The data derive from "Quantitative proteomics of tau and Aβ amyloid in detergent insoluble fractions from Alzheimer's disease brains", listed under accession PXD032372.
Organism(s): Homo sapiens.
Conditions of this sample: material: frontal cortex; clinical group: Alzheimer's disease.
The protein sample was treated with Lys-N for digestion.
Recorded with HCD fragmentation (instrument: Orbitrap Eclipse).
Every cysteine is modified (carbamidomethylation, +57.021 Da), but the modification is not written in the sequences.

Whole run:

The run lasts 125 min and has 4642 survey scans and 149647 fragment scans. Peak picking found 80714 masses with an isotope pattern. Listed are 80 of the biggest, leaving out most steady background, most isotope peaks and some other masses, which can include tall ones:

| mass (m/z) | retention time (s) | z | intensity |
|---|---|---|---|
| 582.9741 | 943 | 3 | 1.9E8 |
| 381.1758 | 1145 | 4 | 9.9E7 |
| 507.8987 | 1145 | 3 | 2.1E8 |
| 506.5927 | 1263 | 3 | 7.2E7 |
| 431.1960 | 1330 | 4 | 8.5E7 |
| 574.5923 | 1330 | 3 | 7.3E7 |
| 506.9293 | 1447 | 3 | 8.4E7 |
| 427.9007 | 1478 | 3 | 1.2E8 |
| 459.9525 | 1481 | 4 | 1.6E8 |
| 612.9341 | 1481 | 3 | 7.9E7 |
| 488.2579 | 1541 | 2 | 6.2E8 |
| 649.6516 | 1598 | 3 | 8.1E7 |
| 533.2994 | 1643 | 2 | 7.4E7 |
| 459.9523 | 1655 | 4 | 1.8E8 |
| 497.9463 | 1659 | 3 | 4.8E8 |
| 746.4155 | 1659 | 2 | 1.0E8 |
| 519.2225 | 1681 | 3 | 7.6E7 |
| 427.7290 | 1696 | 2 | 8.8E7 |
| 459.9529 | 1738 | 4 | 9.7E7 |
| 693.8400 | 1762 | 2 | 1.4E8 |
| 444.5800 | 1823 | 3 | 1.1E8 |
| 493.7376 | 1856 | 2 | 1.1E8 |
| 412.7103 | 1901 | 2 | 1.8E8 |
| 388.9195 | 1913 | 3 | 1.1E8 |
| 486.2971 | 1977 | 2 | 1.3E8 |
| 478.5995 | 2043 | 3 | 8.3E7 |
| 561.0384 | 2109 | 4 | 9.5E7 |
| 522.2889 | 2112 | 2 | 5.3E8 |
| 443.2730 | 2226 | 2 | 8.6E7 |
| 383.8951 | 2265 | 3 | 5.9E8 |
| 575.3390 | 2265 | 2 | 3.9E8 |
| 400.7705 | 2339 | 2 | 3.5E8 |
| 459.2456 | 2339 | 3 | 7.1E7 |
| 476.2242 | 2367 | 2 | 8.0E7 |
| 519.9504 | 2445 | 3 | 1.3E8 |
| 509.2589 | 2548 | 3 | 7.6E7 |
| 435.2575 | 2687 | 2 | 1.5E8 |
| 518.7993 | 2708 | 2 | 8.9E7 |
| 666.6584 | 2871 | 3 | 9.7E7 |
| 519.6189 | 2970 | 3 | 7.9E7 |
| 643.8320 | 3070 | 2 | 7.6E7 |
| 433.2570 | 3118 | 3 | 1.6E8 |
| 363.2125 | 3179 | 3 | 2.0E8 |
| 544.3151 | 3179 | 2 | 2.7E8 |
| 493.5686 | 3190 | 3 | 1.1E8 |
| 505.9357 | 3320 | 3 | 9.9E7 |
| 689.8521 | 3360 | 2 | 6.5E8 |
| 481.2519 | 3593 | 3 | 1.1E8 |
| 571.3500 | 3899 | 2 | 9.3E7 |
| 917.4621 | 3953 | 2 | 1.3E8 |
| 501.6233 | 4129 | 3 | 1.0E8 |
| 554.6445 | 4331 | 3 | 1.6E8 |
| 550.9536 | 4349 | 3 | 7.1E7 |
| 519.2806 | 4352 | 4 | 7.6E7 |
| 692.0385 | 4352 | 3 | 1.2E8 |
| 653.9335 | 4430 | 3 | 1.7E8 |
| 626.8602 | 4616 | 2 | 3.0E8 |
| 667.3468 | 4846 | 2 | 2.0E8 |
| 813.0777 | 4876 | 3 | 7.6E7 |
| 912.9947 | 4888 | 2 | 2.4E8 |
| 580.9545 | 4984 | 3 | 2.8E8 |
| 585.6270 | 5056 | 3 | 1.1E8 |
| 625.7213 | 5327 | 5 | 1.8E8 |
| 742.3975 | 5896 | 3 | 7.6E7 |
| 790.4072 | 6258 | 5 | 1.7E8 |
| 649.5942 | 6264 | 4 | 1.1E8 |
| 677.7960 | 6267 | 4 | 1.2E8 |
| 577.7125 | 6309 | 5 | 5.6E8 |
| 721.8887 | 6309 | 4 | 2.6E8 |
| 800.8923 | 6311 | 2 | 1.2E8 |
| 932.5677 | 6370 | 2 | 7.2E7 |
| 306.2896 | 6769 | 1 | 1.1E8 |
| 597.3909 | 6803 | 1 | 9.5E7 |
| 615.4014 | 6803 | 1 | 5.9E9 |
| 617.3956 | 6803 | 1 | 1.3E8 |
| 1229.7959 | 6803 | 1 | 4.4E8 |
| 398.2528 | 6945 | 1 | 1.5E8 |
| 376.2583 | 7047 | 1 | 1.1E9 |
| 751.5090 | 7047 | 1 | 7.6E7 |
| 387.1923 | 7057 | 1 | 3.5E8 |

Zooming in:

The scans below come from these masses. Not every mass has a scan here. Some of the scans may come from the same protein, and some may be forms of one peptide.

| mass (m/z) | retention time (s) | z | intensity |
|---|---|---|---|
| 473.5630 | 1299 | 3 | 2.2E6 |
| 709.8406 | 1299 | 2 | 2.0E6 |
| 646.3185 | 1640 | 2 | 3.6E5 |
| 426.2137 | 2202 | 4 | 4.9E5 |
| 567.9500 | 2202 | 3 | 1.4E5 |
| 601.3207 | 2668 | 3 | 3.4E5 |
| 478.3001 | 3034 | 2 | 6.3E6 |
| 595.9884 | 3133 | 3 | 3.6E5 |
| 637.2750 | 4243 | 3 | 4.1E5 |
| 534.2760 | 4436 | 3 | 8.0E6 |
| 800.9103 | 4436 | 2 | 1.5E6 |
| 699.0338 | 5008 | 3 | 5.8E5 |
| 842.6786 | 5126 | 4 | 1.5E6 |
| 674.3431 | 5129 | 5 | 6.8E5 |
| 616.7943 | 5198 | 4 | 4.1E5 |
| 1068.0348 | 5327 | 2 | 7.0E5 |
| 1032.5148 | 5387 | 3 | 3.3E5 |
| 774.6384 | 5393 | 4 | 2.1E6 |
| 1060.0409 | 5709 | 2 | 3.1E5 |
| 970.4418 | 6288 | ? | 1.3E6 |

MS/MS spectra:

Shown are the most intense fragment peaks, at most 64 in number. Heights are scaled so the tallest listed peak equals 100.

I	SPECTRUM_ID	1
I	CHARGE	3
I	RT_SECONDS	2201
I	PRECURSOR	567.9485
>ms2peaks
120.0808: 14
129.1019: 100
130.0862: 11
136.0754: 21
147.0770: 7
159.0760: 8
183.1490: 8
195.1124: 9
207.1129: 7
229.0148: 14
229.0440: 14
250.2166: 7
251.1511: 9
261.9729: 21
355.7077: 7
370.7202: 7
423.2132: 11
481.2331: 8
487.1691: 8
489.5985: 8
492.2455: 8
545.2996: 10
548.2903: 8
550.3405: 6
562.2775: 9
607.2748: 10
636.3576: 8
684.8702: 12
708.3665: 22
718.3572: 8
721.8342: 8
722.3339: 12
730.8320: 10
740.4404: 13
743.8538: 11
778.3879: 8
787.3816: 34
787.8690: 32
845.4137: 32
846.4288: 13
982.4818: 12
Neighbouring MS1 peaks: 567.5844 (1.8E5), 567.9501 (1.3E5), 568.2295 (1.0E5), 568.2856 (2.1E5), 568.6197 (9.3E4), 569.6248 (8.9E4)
Ions assigned:
- 545.2996: y4
- 708.3665: y5
- 845.4137: y6
- 423.2132: y6^2+
- 982.4818: y7
- 548.2903: y8^2+
- 743.8538: y11^2+
- 787.3816: y12^2+
- 492.2455: b4
- 607.2748: b5
- 721.8342: b11^2+
- 562.2775: prec-NH3^3+
- 120.0808: imm. F
- 136.0754: imm. Y
- 722.3339: b11^2+ M+1
Ranking:
#1 KSFEDIHHYREQI (99%)

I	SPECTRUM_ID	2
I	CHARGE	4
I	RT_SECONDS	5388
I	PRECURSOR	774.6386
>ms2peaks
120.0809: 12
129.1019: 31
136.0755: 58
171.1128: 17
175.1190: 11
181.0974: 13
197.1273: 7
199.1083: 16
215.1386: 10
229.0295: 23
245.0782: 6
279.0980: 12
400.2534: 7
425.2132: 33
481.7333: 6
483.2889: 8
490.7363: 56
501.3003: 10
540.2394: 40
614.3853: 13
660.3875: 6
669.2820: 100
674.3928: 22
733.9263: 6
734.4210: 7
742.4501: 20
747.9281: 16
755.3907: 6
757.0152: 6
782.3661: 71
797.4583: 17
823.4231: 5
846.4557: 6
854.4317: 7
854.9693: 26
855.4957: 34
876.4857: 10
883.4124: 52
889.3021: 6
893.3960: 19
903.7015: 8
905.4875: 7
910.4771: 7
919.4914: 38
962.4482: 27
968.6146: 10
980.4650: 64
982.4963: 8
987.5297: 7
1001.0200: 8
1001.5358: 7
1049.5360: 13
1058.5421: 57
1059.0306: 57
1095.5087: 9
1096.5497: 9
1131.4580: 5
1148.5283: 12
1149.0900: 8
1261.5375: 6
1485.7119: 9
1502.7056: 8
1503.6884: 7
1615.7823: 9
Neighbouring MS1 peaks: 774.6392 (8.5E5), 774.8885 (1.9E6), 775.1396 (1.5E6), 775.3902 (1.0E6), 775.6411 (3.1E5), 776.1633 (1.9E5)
Ions assigned:
- 175.1190: y1
- 425.2132: y3
- 540.2394: y4
- 669.2820: y5
- 782.3661: y6
- 883.4124: y7
- 980.4650: y8
- 490.7363: y8^2+
- 400.2534: b4
- 501.3003: b5
- 614.3853: b6
- 742.4501: b7
- 968.6146: b9
- 674.3928: b12^2+
- 747.9281: b13^2+
- 797.4583: b14^2+
- 854.9693: b15^2+
- 919.4914: b16^2+
- 1001.0200: b17^2+
- 1058.5421: b18^2+
- 962.4482: y8-H2O
- 481.7333: y8-H2O^2+
- 199.1083: b2-NH3
- 483.2889: b5-H2O
- 846.4557: b15-NH3^2+
- 910.4771: b16-H2O^2+
- 1049.5360: b18-H2O^2+
- 197.1273: internal LT-H2O
- 215.1386: internal LT
- 245.0782: internal DE
- 279.0980: internal YD
- 120.0809: imm. F
- 136.0755: imm. Y
Ranking:
#1 KSALTIQLIQNHFVDEYDPTIEDSYR (99%)

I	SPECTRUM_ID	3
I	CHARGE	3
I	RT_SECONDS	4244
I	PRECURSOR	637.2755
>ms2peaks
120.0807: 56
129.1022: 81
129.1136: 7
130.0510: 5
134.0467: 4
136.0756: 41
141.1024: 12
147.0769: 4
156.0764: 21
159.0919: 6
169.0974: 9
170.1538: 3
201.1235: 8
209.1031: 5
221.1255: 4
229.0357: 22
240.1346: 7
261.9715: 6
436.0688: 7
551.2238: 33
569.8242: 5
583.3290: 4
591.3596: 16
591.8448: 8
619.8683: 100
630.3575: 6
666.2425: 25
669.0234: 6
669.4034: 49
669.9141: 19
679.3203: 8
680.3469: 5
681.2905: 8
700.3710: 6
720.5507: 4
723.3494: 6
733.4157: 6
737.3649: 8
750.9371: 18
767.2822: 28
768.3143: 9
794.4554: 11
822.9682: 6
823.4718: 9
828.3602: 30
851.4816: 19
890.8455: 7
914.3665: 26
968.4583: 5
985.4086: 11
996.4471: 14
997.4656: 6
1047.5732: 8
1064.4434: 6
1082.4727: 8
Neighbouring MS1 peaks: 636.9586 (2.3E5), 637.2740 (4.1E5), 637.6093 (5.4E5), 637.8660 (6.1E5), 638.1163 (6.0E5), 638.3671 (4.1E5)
Ions assigned:
- 551.2238: y4
- 914.3665: y7
- 985.4086: y8
- 681.2905: b5
- 828.3602: b6
- 996.4471: b8
- 1064.4434: y9-H2O
- 968.4583: a8
- 120.0807: imm. F
- 129.1136: imm. R
- 136.0756: imm. Y
Ranking:
#1 KYEEMFPAFTDSREC (90%)

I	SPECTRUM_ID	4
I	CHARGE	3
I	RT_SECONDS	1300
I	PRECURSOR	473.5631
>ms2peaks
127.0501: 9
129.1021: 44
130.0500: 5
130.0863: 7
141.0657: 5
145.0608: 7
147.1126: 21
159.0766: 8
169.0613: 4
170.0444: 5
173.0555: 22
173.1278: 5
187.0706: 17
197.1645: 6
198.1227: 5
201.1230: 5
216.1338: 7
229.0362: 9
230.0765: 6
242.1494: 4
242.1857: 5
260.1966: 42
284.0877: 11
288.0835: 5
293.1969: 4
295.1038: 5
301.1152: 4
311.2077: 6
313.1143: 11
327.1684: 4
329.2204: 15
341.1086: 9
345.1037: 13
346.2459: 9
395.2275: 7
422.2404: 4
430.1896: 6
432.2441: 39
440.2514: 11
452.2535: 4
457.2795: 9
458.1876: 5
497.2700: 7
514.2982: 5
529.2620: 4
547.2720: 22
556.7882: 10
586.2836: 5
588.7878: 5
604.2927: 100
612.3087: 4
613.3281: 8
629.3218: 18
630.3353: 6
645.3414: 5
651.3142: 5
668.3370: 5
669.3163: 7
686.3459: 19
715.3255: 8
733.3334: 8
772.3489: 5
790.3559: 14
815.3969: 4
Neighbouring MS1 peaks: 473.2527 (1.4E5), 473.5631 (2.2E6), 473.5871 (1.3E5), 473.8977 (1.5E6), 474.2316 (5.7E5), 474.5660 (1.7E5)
Ions assigned:
- 147.1126: y1
- 260.1966: y2
- 432.2441: y4
- 547.2720: y5
- 604.2927: y6
- 733.3334: y7
- 790.3559: y8
- 216.1338: b2
- 329.2204: b3
- 457.2795: b4
- 514.2982: b5
- 629.3218: b6
- 686.3459: b7
- 129.1021: y1-H2O
- 130.0863: y1-NH3
- 242.1857: y2-H2O
- 529.2620: y5-H2O
- 586.2836: y6-H2O
- 715.3255: y7-H2O
- 772.3489: y8-H2O
- 198.1227: b2-H2O
- 311.2077: b3-H2O
- 440.2514: b4-NH3
- 497.2700: b5-NH3
- 668.3370: b7-H2O
- 669.3163: b7-NH3
- 145.0608: internal GD-CO
- 159.0766: internal GE-CO
- 169.0613: internal GE-H2O
- 173.0555: internal GD
- 173.1278: internal SI-CO
- 187.0706: internal GE
- 201.1230: internal SI
- 230.0765: internal GDG
- 242.1494: internal IQ
- 288.0835: internal DGD
- 301.1152: internal QGD
- 345.1037: internal GDGD
Ranking:
#1 KSIQGDGEGDGDLK (99%)

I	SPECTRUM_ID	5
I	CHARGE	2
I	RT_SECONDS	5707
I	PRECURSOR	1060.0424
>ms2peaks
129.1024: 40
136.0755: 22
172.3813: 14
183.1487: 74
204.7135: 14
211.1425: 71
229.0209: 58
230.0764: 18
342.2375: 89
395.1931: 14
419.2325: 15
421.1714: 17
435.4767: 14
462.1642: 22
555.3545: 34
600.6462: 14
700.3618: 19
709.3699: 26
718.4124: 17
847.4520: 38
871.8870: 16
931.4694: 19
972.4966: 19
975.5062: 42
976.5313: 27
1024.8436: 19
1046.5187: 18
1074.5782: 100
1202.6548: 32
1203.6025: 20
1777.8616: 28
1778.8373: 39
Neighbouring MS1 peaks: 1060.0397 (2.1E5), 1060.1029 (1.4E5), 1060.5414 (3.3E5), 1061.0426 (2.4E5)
Ions assigned:
- 342.2375: y3
- 555.3545: b5
- 718.4124: b6
- 847.4520: b7
- 975.5062: b8
- 1074.5782: b9
- 1202.6548: b11
- 709.3699: b13^2+
- 1777.8616: b16
- 700.3618: b13-H2O^2+
- 183.1487: internal PL-CO
- 211.1425: internal PL
- 230.0764: internal DN
- 421.1714: internal YEQ
- 462.1642: internal NTMD
- 136.0755: imm. Y
Ranking:
#1 KAIEIYEQVGANTMDNPLL (90%)

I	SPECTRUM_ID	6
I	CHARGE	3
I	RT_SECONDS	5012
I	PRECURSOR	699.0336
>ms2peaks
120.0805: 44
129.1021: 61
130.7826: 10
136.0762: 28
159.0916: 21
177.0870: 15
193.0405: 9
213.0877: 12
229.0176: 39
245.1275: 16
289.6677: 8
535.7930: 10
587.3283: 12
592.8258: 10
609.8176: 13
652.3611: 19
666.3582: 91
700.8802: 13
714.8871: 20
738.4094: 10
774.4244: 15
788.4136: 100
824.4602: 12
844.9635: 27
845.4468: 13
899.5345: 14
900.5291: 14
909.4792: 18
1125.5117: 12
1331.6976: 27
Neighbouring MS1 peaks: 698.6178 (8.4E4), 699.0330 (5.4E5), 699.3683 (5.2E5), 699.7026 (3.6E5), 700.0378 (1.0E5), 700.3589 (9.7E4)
Ions assigned:
- 177.0870: y2
- 609.8176: b11^2+
- 1331.6976: b12
- 666.3582: b12^2+
- 714.8871: b13^2+
- 788.4136: b14^2+
- 844.9635: b15^2+
- 909.4792: b16^2+
- 120.0805: b2-H2O^2+
- 245.1275: internal PF
- 136.0762: imm. Y
Ranking:
#1 KQAQDLARSYGIPFIETSA (90%)

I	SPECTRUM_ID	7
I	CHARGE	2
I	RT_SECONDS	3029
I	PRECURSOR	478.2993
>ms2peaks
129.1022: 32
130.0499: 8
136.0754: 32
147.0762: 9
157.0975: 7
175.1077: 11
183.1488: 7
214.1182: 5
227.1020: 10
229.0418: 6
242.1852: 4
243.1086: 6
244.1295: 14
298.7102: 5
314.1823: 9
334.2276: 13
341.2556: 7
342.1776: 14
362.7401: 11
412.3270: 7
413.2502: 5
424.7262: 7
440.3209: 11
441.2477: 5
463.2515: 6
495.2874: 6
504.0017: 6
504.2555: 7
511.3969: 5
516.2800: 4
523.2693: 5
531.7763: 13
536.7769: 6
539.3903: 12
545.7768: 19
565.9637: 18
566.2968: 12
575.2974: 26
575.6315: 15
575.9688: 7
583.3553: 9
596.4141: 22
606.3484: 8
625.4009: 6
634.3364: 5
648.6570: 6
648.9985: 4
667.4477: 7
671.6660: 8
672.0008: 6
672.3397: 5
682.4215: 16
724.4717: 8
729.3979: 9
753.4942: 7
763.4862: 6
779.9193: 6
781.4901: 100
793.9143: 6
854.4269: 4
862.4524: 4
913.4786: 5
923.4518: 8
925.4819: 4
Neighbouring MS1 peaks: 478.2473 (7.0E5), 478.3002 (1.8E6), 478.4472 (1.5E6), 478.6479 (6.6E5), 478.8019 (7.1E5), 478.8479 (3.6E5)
Ions assigned:
- 175.1077: y2
- 516.2800: y7
- 242.1852: b2
- 341.2556: b3
- 440.3209: b4
- 539.3903: b5
- 596.4141: b6
- 298.7102: b6^2+
- 667.4477: b7
- 334.2276: b7^2+
- 724.4717: b8
- 362.7401: b8^2+
- 781.4901: b9
- 157.0975: y2-H2O
- 214.1182: y3-H2O
- 763.4862: b9-H2O
- 412.3270: a4
- 511.3969: a5
- 753.4942: a9
- 243.1086: internal GAGG
Ranking:
#1 KLVVVGAGGVG (99%)

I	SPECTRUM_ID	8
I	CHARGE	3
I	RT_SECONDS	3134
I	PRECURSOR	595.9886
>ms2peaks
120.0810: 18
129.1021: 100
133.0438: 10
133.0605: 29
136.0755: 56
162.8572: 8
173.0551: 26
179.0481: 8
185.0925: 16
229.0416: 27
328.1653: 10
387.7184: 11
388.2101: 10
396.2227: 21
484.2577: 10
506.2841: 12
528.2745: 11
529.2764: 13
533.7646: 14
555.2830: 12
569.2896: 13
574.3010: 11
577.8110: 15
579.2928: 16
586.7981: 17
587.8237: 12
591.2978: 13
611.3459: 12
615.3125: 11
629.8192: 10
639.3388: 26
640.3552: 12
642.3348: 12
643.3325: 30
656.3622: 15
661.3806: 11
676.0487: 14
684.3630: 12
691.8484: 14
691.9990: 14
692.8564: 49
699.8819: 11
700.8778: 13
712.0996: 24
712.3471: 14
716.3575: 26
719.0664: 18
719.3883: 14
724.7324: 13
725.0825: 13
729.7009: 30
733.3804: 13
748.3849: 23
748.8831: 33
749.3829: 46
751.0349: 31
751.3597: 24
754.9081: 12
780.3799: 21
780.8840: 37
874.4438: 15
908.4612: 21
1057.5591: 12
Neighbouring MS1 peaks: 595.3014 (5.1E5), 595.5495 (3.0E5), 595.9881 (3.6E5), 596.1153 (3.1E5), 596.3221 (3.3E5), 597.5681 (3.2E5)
Ions assigned:
- 133.0605: y1
- 1057.5591: b9
- 529.2764: b9^2+
- 577.8110: b10^2+
- 643.3325: b11^2+
- 692.8564: b12^2+
- 173.0551: y2-NH3
- 615.3125: y6-NH3
- 569.2896: b10-NH3^2+
- 684.3630: b12-NH3^2+
Ranking:
#1 KRVKDSEDVPMVLVGN (90%)

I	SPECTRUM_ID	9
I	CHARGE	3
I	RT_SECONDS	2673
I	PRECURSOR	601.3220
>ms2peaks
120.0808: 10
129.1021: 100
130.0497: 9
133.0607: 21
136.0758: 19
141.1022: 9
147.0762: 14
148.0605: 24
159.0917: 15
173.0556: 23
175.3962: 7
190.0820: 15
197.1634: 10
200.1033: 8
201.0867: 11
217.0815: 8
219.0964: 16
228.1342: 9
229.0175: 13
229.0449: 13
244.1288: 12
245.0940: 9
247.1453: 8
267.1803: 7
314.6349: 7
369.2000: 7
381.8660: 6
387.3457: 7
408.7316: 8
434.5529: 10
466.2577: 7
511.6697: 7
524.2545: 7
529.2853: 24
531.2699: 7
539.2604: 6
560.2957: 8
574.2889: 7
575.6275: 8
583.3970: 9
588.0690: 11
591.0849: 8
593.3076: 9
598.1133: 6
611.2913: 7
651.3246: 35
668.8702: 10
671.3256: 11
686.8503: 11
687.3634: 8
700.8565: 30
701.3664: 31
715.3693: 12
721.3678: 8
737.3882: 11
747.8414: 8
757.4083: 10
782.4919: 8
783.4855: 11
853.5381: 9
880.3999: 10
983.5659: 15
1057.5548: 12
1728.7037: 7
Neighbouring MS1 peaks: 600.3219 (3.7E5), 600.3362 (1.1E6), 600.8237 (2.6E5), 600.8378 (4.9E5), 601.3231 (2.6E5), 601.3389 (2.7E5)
Relative to scan 8, this peptide measures about 16.00 Da heavier. Shared peaks include that scan's b9, b9^2+ and y1. Moved by the same mass, divided by the ion's charge: that scan's b11^2+ to 651.3246, b12^2+ to 700.8565.
Ions assigned:
- 133.0607: y1
- 190.0820: y2
- 1057.5548: b9
- 529.2853: b9^2+
- 651.3246: b11^2+
- 700.8565: b12^2+
- 757.4083: b13^2+
- 173.0556: y2-NH3
Ranking:
#1 KRVKDSEDVPM(+15.99)VLVGN (90%)

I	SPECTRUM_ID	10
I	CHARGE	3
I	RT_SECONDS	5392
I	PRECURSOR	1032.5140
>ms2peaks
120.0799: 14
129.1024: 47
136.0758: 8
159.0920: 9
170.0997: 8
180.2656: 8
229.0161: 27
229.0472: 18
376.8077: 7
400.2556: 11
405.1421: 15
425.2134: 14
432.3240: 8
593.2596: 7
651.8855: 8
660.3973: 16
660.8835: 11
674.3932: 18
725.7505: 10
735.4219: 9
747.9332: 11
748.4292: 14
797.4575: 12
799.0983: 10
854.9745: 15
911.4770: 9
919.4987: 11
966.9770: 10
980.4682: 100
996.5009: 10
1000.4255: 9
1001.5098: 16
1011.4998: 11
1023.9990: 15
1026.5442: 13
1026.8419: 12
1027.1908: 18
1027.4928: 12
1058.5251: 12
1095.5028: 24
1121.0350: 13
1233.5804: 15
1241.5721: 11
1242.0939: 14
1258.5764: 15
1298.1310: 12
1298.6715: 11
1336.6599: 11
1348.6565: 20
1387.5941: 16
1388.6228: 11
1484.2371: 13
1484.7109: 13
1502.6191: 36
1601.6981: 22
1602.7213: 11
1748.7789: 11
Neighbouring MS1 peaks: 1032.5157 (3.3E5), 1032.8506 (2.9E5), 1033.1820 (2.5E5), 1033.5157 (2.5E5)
The same neutral mass as scan 2, in a different charge state and at about the same time. Recurring here: scan 2's b12^2+, b13^2+, b14^2+, b15^2+, b16^2+, b18^2+, y3 and y8.
Ions assigned:
- 425.2134: y3
- 980.4682: y8
- 1095.5028: y9
- 1258.5764: y10
- 1387.5941: y11
- 1502.6191: y12
- 1601.6981: y13
- 1748.7789: y14
- 1000.4255: y16^2+
- 1241.5721: y20^2+
- 1298.1310: y21^2+
- 1348.6565: y22^2+
- 1484.2371: y25^2+
- 400.2556: b4
- 674.3932: b12^2+
- 747.9332: b13^2+
- 797.4575: b14^2+
- 854.9745: b15^2+
- 919.4987: b16^2+
- 1058.5251: b18^2+
- 1026.8419: prec-NH3^3+
- 120.0799: imm. F
- 136.0758: imm. Y
- 748.4292: b13^2+ M+1
Ranking:
#1 KSALTIQLIQNHFVDEYDPTIEDSYR (99%)

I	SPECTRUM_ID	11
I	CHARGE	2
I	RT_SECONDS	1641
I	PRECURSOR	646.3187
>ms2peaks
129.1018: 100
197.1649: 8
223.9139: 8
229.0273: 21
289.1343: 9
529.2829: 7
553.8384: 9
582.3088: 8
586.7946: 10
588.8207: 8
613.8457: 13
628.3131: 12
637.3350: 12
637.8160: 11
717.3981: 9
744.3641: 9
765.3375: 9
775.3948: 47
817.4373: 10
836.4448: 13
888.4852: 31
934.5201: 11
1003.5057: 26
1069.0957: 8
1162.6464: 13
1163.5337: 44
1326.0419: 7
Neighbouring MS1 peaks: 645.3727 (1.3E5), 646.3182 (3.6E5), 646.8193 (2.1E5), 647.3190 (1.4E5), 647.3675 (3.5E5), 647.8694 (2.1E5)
Ions assigned:
- 775.3948: y7
- 888.4852: y8
- 1003.5057: y9
- 1163.5337: y10
- 289.1343: b2
- 529.2829: b9^2+
- 586.7946: b10^2+
- 637.8160: prec-NH3^2+
Ranking:
#1 KCDLPSRTVDT (99%)

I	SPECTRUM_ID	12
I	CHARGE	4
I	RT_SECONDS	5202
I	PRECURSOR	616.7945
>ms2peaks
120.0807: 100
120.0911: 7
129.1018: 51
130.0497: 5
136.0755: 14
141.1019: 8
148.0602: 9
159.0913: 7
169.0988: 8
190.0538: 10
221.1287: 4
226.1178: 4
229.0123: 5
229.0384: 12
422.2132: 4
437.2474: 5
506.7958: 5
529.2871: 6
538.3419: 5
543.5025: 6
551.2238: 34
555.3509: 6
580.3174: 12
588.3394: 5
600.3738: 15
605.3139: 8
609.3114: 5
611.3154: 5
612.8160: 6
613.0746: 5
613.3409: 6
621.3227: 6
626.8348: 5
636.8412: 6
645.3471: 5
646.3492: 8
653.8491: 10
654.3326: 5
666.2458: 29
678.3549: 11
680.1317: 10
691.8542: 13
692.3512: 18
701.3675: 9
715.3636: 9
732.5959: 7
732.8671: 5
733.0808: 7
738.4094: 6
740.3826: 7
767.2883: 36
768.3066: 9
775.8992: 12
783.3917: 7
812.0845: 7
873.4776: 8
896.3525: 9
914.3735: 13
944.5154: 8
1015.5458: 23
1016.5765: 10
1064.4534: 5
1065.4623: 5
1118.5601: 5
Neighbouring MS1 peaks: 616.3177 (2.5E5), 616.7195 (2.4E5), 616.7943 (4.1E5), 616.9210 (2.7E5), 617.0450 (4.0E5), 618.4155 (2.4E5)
Ions assigned:
- 551.2238: y4
- 666.2458: y5
- 767.2883: y6
- 914.3735: y7
- 555.3509: b5
- 691.8542: b11^2+
- 740.3826: b12^2+
- 775.8992: b13^2+
- 896.3525: y7-H2O
- 1064.4534: y9-H2O
- 609.3114: b10-H2O^2+
- 120.0807: imm. F
- 136.0755: imm. Y
- 692.3512: b11^2+ M+1
- 1065.4623: y9-H2O M+1
Ranking:
#1 KLALEKYEEMFPAFTDSREC (90%)

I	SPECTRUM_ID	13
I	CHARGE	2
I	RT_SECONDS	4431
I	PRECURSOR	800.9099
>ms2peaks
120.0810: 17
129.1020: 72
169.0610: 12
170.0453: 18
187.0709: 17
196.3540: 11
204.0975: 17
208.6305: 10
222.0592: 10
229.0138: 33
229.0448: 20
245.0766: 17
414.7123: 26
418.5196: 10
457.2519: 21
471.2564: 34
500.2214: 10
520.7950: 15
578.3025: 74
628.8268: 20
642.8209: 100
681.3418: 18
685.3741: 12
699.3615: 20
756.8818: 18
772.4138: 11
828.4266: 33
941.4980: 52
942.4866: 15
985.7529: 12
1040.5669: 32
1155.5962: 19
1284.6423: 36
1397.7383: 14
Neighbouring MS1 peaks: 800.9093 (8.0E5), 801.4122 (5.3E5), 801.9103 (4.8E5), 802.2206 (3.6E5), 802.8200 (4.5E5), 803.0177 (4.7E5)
Ions assigned:
- 204.0975: y2
- 681.3418: b6
- 828.4266: b7
- 414.7123: b7^2+
- 941.4980: b8
- 471.2564: b8^2+
- 1040.5669: b9
- 520.7950: b9^2+
- 1155.5962: b10
- 578.3025: b10^2+
- 1284.6423: b11
- 642.8209: b11^2+
- 1397.7383: b12
- 699.3615: b12^2+
- 187.0709: y2-NH3
- 245.0766: internal DE
- 120.0810: imm. F
Ranking:
#1 KAALCHFIVDELNA (99%)

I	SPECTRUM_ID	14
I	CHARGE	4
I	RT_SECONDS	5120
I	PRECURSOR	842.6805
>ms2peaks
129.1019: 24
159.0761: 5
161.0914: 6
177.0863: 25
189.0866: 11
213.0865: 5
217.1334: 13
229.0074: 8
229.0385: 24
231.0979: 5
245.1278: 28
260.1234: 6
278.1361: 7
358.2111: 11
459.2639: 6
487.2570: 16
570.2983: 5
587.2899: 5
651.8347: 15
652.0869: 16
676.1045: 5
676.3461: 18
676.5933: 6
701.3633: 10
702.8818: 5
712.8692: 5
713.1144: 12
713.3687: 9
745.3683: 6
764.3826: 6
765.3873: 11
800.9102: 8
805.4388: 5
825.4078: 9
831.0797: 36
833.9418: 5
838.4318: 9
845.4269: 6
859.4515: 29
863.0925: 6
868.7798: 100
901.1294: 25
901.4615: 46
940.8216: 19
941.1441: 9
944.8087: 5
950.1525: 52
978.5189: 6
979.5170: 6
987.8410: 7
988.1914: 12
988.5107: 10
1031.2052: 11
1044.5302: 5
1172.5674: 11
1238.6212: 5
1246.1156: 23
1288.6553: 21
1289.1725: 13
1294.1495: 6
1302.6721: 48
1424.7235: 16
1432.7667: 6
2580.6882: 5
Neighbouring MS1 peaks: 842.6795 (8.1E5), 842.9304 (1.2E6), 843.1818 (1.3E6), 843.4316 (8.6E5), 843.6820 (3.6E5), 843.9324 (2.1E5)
Against scan 6, this peptide measures about 1272.61 Da heavier. Shared peaks include scan 6's y2. Moved by the same mass, divided by the ion's charge: scan 6's b11^2+ to 1246.1156 (b22^2+ here), b12^2+ to 1302.6721 (b23^2+ here), b14^2+ to 1424.7235 (b25^2+ here).
Ions assigned:
- 177.0863: y2
- 278.1361: y3
- 764.3826: y7
- 1172.5674: b10
- 701.3633: b12^2+
- 765.3873: b13^2+
- 800.9102: b14^2+
- 1246.1156: b22^2+
- 831.0797: b22^3+
- 1302.6721: b23^2+
- 868.7798: b23^3+
- 901.1294: b24^3+
- 1424.7235: b25^2+
- 950.1525: b25^3+
- 987.8410: b26^3+
- 159.0761: y2-H2O
- 260.1234: y3-H2O
- 859.4515: y8-H2O
- 1294.1495: b23-NH3^2+
- 838.4318: prec-NH3^4+
- 161.0914: internal TS-CO
- 189.0866: internal TS
- 213.0865: internal ET-H2O
- 217.1334: internal PF-CO
- 231.0979: internal ET
- 245.1278: internal PF
- 358.2111: internal TKQ
- 487.2570: internal PFIE
- 901.4615: b24^3+ M+1
Ranking:
#1 KCDLPSRTVDTKQAQDLARSYGIPFIETSA (90%)

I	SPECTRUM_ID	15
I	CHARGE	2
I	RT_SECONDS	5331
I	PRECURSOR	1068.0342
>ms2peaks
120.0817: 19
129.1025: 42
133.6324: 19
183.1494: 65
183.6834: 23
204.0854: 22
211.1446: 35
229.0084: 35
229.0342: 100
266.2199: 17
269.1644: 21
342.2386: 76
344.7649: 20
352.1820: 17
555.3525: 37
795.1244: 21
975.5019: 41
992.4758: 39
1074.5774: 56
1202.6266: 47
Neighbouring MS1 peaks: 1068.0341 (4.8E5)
Against scan 5, the neutral mass is about 15.98 Da heavier. The peaks in common include scan 5's b5, b8, b9 and y3.
Ions assigned:
- 342.2386: y3
- 555.3525: b5
- 975.5019: b8
- 1074.5774: b9
- 1202.6266: b11
Ranking:
#1 KAIEIYEQVGANTM(+15.99)DNPLL (90%)

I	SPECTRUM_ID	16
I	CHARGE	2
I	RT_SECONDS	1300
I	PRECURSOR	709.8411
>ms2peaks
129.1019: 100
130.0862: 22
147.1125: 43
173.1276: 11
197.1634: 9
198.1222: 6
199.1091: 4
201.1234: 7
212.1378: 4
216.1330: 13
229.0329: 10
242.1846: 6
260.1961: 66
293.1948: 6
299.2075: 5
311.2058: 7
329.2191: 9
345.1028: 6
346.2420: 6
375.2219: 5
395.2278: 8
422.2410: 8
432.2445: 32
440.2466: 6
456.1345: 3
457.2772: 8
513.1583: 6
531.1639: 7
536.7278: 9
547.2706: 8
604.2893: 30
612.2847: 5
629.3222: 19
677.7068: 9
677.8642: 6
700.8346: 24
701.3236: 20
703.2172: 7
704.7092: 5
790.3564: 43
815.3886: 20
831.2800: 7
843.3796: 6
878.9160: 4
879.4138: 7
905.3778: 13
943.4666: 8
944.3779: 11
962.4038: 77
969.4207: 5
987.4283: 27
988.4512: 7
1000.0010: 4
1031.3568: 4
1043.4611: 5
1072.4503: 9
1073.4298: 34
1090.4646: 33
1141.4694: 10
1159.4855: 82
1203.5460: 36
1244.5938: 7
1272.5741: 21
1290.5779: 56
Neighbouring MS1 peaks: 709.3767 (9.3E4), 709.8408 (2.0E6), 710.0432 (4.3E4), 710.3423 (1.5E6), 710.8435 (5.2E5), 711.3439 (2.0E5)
Same neutral mass as scan 4, at another charge and at about the same time. The peaks in common include that scan's b4, b6, y1, y2, y4, y5, y6 and y8.
Ions assigned:
- 147.1125: y1
- 260.1961: y2
- 375.2219: y3
- 432.2445: y4
- 547.2706: y5
- 604.2893: y6
- 790.3564: y8
- 905.3778: y9
- 962.4038: y10
- 1090.4646: y11
- 1203.5460: y12
- 1290.5779: y13
- 216.1330: b2
- 329.2191: b3
- 457.2772: b4
- 629.3222: b6
- 815.3886: b8
- 987.4283: b10
- 1159.4855: b12
- 1272.5741: b13
- 129.1019: y1-H2O
- 130.0862: y1-NH3
- 242.1846: y2-H2O
- 1072.4503: y11-H2O
- 1073.4298: y11-NH3
- 536.7278: y11-H2O^2+
- 198.1222: b2-H2O
- 199.1091: b2-NH3
- 311.2058: b3-H2O
- 440.2466: b4-NH3
- 969.4207: b10-H2O
- 1141.4694: b12-H2O
- 700.8346: prec-H2O^2+
- 701.3236: prec-NH3^2+
- 173.1276: internal SI-CO
- 201.1234: internal SI
- 345.1028: internal GDGD
Ranking:
#1 KSIQGDGEGDGDLK (99%)

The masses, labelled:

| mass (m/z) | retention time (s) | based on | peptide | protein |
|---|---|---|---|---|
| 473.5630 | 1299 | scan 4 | KSIQGDGEGDGDLK | NAPB |
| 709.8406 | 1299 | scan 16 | KSIQGDGEGDGDLK | NAPB |
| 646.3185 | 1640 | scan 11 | KCDLPSRTVDT | KRAS |
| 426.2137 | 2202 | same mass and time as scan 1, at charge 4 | KSFEDIHHYREQI | KRAS |
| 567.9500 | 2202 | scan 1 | KSFEDIHHYREQI | KRAS |
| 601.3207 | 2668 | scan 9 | KRVKDSEDVPM(+15.99)VLVGN | KRAS |
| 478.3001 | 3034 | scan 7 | KLVVVGAGGVG | KRAS (or a close relative) |
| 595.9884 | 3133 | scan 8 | KRVKDSEDVPMVLVGN | KRAS |
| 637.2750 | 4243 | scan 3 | KYEEMFPAFTDSREC | NAPB |
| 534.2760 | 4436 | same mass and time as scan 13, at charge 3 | KAALCHFIVDELNA | NAPB |
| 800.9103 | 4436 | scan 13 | KAALCHFIVDELNA | NAPB |
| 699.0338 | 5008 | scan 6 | KQAQDLARSYGIPFIETSA | KRAS |
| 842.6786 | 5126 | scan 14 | KCDLPSRTVDTKQAQDLARSYGIPFIETSA | KRAS |
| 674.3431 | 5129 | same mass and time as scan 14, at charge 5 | KCDLPSRTVDTKQAQDLARSYGIPFIETSA | KRAS |
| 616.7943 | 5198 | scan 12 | KLALEKYEEMFPAFTDSREC | NAPB |
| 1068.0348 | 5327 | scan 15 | KAIEIYEQVGANTM(+15.99)DNPLL | NAPB |
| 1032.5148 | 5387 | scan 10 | KSALTIQLIQNHFVDEYDPTIEDSYR | KRAS (or a close relative) |
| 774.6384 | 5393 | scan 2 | KSALTIQLIQNHFVDEYDPTIEDSYR | KRAS (or a close relative) |
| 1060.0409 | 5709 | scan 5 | KAIEIYEQVGANTMDNPLL | NAPB |
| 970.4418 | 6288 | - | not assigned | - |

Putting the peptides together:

- Scans 1, 2, 6, 7, 8, 9, 10, 11 and 14: 7 peptides of GTPase KRas (KRAS, P01116). These scans cover residues 5-41 and 88-146 of its 189 residues. 2 of the peptides could also come from a close relative.
- Scans 3, 4, 5, 12, 13, 15 and 16: 5 peptides of Beta-soluble NSF attachment protein (NAPB, Q9H115). These scans cover residues 180-198, 208-241 and 285-298 of its 298 residues.